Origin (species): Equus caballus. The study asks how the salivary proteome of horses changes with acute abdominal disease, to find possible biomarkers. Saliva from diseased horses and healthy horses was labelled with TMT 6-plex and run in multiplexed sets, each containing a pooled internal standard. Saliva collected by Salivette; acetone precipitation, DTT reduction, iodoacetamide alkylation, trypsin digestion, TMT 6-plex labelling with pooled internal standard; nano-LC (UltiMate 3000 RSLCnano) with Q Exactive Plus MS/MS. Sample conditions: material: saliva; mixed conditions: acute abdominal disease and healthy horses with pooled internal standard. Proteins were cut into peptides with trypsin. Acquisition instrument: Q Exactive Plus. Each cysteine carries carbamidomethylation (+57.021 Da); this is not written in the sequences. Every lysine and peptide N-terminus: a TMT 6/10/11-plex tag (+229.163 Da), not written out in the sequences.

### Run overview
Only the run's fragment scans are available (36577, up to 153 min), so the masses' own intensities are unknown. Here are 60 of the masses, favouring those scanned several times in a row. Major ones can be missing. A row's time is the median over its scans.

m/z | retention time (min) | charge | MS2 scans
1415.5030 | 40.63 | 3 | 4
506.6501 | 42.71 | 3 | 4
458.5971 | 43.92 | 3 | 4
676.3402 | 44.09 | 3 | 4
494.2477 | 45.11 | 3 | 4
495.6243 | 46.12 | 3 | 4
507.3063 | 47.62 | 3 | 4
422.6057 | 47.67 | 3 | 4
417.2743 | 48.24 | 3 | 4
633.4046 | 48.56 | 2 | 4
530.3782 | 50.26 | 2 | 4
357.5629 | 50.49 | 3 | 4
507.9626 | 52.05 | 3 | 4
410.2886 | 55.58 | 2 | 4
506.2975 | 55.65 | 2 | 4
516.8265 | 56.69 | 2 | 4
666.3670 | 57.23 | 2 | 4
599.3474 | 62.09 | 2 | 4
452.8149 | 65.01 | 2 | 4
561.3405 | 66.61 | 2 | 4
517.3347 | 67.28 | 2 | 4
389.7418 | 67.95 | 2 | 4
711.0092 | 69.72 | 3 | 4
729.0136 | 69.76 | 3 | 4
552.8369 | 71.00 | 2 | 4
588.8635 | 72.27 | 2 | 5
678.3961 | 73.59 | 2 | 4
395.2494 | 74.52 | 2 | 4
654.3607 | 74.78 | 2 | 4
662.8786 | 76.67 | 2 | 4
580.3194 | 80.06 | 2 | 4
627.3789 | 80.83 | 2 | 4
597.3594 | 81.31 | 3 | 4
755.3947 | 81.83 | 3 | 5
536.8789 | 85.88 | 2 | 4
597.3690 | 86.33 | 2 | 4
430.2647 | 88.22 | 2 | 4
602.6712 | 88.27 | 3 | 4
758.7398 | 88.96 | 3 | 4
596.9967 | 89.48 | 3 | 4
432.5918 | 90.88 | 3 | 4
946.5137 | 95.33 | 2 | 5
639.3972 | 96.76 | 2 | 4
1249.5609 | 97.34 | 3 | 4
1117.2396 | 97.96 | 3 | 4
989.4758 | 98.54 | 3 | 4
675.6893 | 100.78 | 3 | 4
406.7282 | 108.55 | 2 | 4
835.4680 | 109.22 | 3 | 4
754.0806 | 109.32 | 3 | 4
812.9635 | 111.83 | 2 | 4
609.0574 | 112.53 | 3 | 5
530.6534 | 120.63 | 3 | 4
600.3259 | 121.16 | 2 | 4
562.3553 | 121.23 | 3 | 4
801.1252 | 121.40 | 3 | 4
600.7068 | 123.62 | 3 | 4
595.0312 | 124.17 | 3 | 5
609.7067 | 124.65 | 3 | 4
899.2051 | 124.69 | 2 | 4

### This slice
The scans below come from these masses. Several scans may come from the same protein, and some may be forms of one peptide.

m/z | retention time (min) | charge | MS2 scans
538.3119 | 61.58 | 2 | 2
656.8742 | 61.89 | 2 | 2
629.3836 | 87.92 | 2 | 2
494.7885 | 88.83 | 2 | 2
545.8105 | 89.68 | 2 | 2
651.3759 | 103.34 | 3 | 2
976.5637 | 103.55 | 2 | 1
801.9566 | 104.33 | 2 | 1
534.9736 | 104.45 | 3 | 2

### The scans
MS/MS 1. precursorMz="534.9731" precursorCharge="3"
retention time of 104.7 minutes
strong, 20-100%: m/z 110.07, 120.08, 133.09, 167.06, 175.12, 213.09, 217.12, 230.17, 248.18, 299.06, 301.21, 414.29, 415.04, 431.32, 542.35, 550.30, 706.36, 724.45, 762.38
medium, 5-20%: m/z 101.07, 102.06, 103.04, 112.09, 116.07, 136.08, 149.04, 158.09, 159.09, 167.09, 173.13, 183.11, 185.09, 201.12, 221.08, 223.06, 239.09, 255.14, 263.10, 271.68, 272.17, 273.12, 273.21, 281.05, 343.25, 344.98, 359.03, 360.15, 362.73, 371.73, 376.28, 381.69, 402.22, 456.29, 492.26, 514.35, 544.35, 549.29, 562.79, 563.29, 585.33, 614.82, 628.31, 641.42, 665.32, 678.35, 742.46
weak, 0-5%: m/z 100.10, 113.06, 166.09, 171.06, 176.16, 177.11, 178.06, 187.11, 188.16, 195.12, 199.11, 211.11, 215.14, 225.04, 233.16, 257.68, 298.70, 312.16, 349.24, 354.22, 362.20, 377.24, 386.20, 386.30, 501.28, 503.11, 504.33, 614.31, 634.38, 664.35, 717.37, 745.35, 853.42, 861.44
Top hit: ALQVTVPDFLDR, 99%
Fragment assignments: {"101.07": "imm(Q)", "112.09": "imm(R-NH3)", "120.08": "imm(F)", "158.09": "y1-NH3", "175.12": "y1", "230.17": "intact tag", "273.12": "y2-NH3", "273.21": "a1", "301.21": "b1", "312.16": "int VPD", "360.15": "int PDF", "381.69": "y6(2+)", "386.20": "y3-NH3", "386.30": "a2", "414.29": "b2", "514.35": "a3", "542.35": "b3", "550.30": "y4", "641.42": "b4", "665.32": "y5", "724.45": "b5-H2O", "742.46": "b5", "745.35": "y6-NH3", "762.38": "y6", "861.44": "y7"}

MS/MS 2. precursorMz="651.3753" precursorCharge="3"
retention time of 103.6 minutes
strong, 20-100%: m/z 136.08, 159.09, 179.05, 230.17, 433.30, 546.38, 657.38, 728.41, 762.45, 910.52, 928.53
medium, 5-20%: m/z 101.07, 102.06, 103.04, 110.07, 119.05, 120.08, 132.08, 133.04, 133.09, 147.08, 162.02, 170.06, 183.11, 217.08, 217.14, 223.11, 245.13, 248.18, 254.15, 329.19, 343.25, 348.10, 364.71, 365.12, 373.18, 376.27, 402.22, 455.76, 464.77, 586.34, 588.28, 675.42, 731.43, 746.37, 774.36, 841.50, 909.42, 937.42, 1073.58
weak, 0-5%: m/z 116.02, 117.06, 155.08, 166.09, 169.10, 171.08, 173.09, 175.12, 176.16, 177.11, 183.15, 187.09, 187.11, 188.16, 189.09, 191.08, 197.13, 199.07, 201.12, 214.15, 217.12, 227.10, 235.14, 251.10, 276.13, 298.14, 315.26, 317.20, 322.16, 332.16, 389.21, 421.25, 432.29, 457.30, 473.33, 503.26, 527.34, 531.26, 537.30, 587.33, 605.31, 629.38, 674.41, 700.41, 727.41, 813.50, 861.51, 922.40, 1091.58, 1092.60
Top hit: LNEAALSYVSEIGK, 99%
Fragment assignments: {"102.06": "imm(E)", "136.08": "imm(Y)", "169.10": "int VS-H2O", "183.11": "int LS-H2O", "187.11": "int VS", "189.09": "int SE-CO", "199.07": "int SE-H2O", "201.12": "int LS", "217.08": "int SE", "223.11": "int SY-CO", "230.17": "intact tag", "251.10": "int SY", "315.26": "a1", "343.25": "b1", "376.27": "y1", "433.30": "y2", "457.30": "b2", "537.30": "y13(3+)", "546.38": "y3", "586.34": "b3", "629.38": "a4", "657.38": "b4", "675.42": "y4", "728.41": "b5", "762.45": "y5", "813.50": "a6", "841.50": "b6", "861.51": "y6", "910.52": "b7-H2O", "928.53": "b7", "1073.58": "b8-H2O"}

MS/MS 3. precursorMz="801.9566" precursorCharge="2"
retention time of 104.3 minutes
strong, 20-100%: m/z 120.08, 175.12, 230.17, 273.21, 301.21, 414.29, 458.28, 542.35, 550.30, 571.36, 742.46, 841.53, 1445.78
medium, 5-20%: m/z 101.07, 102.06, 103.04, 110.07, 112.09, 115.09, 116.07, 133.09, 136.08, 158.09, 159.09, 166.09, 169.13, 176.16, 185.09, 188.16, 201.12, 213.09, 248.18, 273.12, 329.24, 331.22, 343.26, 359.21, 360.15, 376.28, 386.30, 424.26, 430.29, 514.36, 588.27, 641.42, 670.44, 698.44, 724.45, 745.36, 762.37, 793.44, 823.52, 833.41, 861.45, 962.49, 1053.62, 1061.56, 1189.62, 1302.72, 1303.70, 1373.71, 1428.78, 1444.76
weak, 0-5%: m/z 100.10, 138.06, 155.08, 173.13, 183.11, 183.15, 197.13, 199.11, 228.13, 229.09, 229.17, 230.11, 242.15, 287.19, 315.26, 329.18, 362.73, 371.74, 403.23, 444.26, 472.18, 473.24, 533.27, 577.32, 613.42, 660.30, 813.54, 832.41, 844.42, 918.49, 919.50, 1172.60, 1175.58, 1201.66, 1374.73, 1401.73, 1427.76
The same neutral mass as scan 1, in a different charge state and at about the same time. Recurring here: that scan's b2, b3, b4, b5, y1, y4, y6 and y7.
Top hit: ALQVTVPDFLDR, 99%
Fragment assignments: {"101.07": "imm(Q)", "112.09": "imm(R-NH3)", "120.08": "imm(F)", "158.09": "y1-NH3", "169.13": "int VP-CO", "173.13": "int VT-CO", "175.12": "y1", "183.11": "int VT-H2O", "185.09": "int PD-CO", "197.13": "int VP", "201.12": "int VT", "213.09": "int PD", "228.13": "int QV", "230.17": "intact tag", "242.15": "int LQ", "273.12": "y2-NH3", "273.21": "a1", "301.21": "b1", "329.18": "int QVT", "360.15": "int PDF", "386.30": "a2", "403.23": "y3", "414.29": "b2", "473.24": "y8-NH3(2+)", "514.36": "a3", "533.27": "y4-NH3", "542.35": "b3", "550.30": "y4", "588.27": "int PDFLD", "613.42": "a4", "641.42": "b4", "724.45": "b5-H2O", "742.46": "b5", "745.36": "y6-NH3", "762.37": "y6", "793.44": "precursor-NH3(2+)", "813.54": "a6", "823.52": "b6-H2O", "841.53": "b6", "844.42": "y7-NH3", "861.45": "y7", "962.49": "y8", "1053.62": "b8", "1061.56": "y9", "1172.60": "y10-NH3", "1189.62": "y10", "1428.78": "b11"}

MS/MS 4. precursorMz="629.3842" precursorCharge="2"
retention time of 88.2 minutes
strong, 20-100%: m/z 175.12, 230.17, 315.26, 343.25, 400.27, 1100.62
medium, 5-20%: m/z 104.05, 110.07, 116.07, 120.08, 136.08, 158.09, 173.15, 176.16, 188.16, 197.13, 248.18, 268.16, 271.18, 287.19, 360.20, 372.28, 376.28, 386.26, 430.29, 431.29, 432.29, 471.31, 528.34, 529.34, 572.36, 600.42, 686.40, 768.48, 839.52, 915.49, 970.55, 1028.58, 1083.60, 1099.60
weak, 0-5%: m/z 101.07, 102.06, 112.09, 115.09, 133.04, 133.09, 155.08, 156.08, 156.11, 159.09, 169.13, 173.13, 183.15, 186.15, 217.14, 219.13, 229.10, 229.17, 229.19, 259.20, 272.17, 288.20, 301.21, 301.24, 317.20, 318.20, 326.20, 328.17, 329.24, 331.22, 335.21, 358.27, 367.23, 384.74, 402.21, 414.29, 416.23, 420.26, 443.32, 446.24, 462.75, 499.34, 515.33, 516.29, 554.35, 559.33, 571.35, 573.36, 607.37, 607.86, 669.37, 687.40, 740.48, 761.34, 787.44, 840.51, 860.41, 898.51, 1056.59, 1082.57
Top hit: LGATPVAMLR, 90%
Fragment assignments: {"104.05": "imm(M)", "112.09": "imm(R-NH3)", "158.09": "y1-NH3", "175.12": "y1", "230.17": "intact tag", "268.16": "int PVA", "271.18": "y2-NH3", "288.20": "y2", "315.26": "a1", "343.25": "b1", "372.28": "a2", "400.27": "b2", "402.21": "y3-NH3", "443.32": "a3", "471.31": "b3", "554.35": "b4-H2O", "572.36": "b4", "669.37": "y6-NH3", "686.40": "y6", "740.48": "a6", "768.48": "b6", "787.44": "y7", "839.52": "b7", "970.55": "b8"}

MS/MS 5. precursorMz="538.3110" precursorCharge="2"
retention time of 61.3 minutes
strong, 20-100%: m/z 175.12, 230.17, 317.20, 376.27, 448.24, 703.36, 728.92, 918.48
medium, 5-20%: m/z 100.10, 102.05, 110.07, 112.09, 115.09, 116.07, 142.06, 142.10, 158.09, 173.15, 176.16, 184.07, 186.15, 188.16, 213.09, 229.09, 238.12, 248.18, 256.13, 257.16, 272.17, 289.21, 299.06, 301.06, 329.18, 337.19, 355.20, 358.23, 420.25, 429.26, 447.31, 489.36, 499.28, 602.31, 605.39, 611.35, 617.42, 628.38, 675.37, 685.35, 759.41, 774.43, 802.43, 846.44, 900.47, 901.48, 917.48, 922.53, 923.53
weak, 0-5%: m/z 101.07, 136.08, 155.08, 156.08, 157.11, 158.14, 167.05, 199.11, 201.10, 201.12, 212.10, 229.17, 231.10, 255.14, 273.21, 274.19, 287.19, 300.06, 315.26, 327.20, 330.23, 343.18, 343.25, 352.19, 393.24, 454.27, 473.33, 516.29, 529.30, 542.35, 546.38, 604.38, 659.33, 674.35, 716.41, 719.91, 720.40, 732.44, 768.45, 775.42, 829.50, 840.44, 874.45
Top hit: SMPGTVVR, 99%
Fragment assignments: {"112.09": "imm(R-NH3)", "157.11": "y1-H2O", "158.09": "y1-NH3", "175.12": "y1", "230.17": "intact tag", "238.12": "int PGT-H2O", "256.13": "int PGT", "257.16": "y2-NH3", "274.19": "y2", "289.21": "a1", "317.20": "b1", "355.20": "int PGTV", "420.25": "a2", "448.24": "b2", "454.27": "int PGTVV", "529.30": "precursor-H2O(2+)", "602.31": "b4", "611.35": "y6-NH3", "628.38": "y6", "675.37": "a5", "685.35": "b5-H2O", "703.36": "b5", "759.41": "y7", "774.43": "a6", "802.43": "b6"}

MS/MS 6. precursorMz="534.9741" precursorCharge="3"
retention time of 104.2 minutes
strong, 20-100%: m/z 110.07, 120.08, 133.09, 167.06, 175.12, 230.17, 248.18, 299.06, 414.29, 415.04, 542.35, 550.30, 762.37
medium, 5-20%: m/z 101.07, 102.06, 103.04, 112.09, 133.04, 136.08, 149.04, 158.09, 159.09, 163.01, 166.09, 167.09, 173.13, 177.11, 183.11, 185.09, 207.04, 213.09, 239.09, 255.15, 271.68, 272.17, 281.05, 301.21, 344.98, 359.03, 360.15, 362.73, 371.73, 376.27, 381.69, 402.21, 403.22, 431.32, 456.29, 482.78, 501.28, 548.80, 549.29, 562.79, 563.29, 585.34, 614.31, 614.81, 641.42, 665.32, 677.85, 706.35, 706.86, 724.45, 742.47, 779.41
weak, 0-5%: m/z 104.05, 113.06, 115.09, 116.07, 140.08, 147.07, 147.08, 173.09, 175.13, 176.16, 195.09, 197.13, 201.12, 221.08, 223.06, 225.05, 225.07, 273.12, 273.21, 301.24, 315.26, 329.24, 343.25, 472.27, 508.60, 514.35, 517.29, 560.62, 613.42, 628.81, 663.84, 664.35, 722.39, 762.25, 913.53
The same neutral mass as scan 3, at another charge and at about the same time. The peaks in common include scan 3's b2, b3, b4, b5, y1, y3, y4 and y6.
Top hit: ALQVTVPDFLDR, 99%
Fragment assignments: {"101.07": "imm(Q)", "112.09": "imm(R-NH3)", "120.08": "imm(F)", "158.09": "y1-NH3", "175.12": "y1", "230.17": "intact tag", "273.12": "y2-NH3", "273.21": "a1", "301.21": "b1", "360.15": "int PDF", "381.69": "y6(2+)", "403.22": "y3", "414.29": "b2", "514.35": "a3", "542.35": "b3", "550.30": "y4", "613.42": "a4", "641.42": "b4", "665.32": "y5", "724.45": "b5-H2O", "742.47": "b5", "762.37": "y6"}

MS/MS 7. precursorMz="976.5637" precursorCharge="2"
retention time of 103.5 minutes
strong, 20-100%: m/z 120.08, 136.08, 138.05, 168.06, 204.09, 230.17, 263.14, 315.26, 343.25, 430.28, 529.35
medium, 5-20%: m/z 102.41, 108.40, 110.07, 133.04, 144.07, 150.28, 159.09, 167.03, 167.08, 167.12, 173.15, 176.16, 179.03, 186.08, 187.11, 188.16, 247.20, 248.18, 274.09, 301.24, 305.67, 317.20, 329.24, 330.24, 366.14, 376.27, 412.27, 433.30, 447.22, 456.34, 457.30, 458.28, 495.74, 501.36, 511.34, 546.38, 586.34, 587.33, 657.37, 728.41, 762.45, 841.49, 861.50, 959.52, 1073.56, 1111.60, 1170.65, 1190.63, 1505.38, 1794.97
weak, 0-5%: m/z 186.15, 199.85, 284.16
The same neutral mass as scan 2, at another charge and at about the same time. The peaks in common include scan 2's b3, b4, b5, b6, y1, y2, y3 and y5.
Top hit: LNEAALSYVSEIGK, 99%
Fragment assignments: {"136.08": "imm(Y)", "230.17": "intact tag", "315.26": "a1", "343.25": "b1", "376.27": "y1", "433.30": "y2", "457.30": "b2", "529.35": "y3-NH3", "546.38": "y3", "586.34": "b3", "657.37": "b4", "728.41": "b5", "762.45": "y5", "841.49": "b6", "1111.60": "y8"}

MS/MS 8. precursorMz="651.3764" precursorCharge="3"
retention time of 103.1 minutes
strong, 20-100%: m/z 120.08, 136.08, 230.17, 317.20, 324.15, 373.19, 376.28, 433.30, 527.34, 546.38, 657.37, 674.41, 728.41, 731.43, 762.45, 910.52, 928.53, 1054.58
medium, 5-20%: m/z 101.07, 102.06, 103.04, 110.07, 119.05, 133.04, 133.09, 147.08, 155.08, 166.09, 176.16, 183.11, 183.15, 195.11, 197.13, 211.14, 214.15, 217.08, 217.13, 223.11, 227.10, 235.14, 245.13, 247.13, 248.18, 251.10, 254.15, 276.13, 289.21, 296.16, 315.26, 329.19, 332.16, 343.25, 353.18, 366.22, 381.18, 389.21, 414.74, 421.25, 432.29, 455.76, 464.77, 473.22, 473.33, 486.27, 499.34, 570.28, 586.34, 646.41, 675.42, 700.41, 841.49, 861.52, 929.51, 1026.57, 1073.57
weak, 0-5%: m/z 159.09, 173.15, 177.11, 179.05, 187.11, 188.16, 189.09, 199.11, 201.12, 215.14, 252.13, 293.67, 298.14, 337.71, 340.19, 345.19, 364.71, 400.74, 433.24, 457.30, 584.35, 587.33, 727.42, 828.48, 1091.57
Same precursor as scan 2. Shared peaks include scan 2's b6, b7, y1, y2, y3, y4, y5 and y6.
Top hit: LNEAALSYVSEIGK, 99%
Fragment assignments: {"102.06": "imm(E)", "136.08": "imm(Y)", "230.17": "intact tag", "315.26": "a1", "343.25": "b1", "376.28": "y1", "433.30": "y2", "457.30": "b2", "546.38": "y3", "586.34": "b3", "657.37": "b4", "675.42": "y4", "700.41": "a5", "728.41": "b5", "762.45": "y5", "841.49": "b6", "861.52": "y6", "910.52": "b7-H2O", "928.53": "b7", "1073.57": "b8-H2O", "1091.57": "b8"}

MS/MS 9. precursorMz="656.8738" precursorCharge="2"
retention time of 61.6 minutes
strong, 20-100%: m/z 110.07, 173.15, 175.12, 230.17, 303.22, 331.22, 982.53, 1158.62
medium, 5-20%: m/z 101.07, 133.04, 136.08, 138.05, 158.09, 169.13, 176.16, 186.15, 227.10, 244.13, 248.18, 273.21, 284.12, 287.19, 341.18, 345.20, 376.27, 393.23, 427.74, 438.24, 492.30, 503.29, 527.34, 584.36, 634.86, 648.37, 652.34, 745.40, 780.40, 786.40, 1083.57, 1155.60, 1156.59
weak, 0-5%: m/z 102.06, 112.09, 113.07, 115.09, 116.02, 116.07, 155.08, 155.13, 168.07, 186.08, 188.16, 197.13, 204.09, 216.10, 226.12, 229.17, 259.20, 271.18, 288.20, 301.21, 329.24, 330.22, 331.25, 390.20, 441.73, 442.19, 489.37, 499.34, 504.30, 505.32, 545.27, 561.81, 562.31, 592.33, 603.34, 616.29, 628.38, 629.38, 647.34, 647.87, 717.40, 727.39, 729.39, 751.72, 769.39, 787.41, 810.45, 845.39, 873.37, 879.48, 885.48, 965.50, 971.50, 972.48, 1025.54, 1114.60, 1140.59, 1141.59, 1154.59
Top hit: TPVGPESQIR, 99%
Fragment assignments: {"101.07": "imm(Q)", "102.06": "imm(E)", "112.09": "imm(R-NH3)", "158.09": "y1-NH3", "175.12": "y1", "230.17": "intact tag", "271.18": "y2-NH3", "284.12": "int GPE", "288.20": "y2", "303.22": "a1", "331.22": "b1", "442.19": "int PESQ", "499.34": "a3", "503.29": "y4", "527.34": "b3", "584.36": "b4", "647.87": "precursor-H2O(2+)", "648.37": "precursor-NH3(2+)", "729.39": "y6", "769.39": "y7-NH3", "786.40": "y7", "810.45": "b6", "879.48": "b7-H2O", "885.48": "y8", "965.50": "y9-NH3", "982.53": "y9", "1025.54": "b8"}

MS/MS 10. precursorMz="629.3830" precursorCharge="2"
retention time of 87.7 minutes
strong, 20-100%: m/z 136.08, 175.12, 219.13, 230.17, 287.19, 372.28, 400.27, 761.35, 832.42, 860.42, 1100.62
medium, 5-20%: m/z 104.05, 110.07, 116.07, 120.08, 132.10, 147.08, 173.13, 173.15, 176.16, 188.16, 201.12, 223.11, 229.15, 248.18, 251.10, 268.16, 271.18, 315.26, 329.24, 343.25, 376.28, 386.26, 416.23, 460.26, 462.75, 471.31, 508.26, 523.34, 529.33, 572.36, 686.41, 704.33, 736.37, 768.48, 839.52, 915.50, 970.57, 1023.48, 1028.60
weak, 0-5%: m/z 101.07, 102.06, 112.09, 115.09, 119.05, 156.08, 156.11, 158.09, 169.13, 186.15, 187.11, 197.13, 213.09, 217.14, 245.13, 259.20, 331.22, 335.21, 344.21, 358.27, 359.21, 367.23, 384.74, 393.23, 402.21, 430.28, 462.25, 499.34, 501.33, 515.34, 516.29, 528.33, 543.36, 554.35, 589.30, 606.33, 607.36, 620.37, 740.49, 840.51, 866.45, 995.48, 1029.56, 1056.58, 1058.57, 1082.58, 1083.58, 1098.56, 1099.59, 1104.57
The same precursor as scan 4. Shared peaks include scan 4's b2, b3, b4, b6, b7, b8, y1 and y6.
Top hit: LGATPVAMLR, 99%
Fragment assignments: {"104.05": "imm(M)", "112.09": "imm(R-NH3)", "158.09": "y1-NH3", "175.12": "y1", "230.17": "intact tag", "268.16": "int PVA", "271.18": "y2-NH3", "315.26": "a1", "343.25": "b1", "372.28": "a2", "400.27": "b2", "402.21": "y3-NH3", "471.31": "b3", "554.35": "b4-H2O", "572.36": "b4", "620.37": "precursor-H2O(2+)", "686.41": "y6", "740.49": "a6", "768.48": "b6", "839.52": "b7", "915.50": "y9", "970.57": "b8"}

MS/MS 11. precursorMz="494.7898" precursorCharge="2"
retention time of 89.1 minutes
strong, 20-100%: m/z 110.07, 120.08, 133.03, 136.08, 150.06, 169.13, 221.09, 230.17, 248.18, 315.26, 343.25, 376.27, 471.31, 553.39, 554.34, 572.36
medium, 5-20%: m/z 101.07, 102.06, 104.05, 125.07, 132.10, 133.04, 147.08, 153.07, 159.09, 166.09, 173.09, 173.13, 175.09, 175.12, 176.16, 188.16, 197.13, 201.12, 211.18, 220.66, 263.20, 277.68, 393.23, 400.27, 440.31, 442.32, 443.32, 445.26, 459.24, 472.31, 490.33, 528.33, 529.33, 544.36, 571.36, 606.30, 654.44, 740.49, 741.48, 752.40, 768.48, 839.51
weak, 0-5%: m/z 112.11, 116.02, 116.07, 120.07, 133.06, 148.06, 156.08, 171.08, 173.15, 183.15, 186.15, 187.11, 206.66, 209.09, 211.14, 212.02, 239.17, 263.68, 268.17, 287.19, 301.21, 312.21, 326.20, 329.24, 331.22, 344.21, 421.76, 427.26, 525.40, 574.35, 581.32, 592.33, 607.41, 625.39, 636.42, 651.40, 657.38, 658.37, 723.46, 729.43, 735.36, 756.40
Compared with scan 10, this peptide measures about 269.19 Da lighter. The peaks in common include scan 10's b1, b2, b3, b4, b6 and b7.
Top hit: LGATPVAM, 98%
Fragment assignments: {"104.05": "imm(M)", "150.06": "y1", "221.09": "y2", "230.17": "intact tag", "268.17": "int PVA", "315.26": "a1", "343.25": "b1", "400.27": "b2", "443.32": "a3", "471.31": "b3", "544.36": "a4", "572.36": "b4", "651.40": "b5-H2O", "768.48": "b6", "839.51": "b7"}

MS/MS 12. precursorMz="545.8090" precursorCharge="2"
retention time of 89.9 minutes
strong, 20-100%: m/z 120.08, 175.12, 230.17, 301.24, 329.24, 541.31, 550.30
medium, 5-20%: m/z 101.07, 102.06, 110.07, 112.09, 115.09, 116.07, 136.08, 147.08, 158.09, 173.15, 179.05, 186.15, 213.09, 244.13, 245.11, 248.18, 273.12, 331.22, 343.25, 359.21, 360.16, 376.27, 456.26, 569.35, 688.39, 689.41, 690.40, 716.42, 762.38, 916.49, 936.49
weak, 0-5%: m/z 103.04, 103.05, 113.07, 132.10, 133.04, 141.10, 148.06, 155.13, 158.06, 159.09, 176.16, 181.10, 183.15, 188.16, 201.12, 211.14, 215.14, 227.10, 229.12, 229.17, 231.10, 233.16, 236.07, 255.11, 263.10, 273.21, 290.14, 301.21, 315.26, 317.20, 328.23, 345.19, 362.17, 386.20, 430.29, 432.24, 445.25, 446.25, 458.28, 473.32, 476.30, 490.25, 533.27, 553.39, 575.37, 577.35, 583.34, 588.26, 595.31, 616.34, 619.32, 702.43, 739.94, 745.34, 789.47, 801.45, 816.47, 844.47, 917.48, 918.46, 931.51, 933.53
Against scan 1, this peptide measures about 512.29 Da lighter. Recurring here: scan 1's y1, y4 and y6.
Top hit: VPDFLDR, 95%
Fragment assignments: {"112.09": "imm(R-NH3)", "120.08": "imm(F)", "158.09": "y1-NH3", "175.12": "y1", "230.17": "intact tag", "273.12": "y2-NH3", "290.14": "y2", "301.24": "a1", "329.24": "b1", "360.16": "int PDF", "386.20": "y3-NH3", "533.27": "y4-NH3", "541.31": "b3", "550.30": "y4", "588.26": "int PDFLD", "688.39": "b4", "762.38": "y6", "916.49": "b6"}

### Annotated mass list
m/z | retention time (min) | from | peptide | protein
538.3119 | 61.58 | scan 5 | SMPGTVVR | BPIFB2
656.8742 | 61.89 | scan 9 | TPVGPESQIR | BPIFB2
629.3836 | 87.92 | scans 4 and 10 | LGATPVAMLR | BPIFB2
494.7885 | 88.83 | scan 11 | LGATPVAM | BPIFB2
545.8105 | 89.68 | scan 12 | VPDFLDR | BPIFB2
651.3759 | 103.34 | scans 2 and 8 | LNEAALSYVSEIGK | BPIFB2
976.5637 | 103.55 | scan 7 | LNEAALSYVSEIGK | BPIFB2
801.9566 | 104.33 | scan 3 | ALQVTVPDFLDR | BPIFB2
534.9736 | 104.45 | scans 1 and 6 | ALQVTVPDFLDR | BPIFB2

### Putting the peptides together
- Scans 1, 2, 3, 4, 5, 6, 7, 8, 9, 10, 11 and 12: 7 peptides of BPI fold containing family B member 2 (BPIFB2, F6UW76). These scans cover residues 21-42, 48-59, 195-204 and 320-329 of its 458 residues.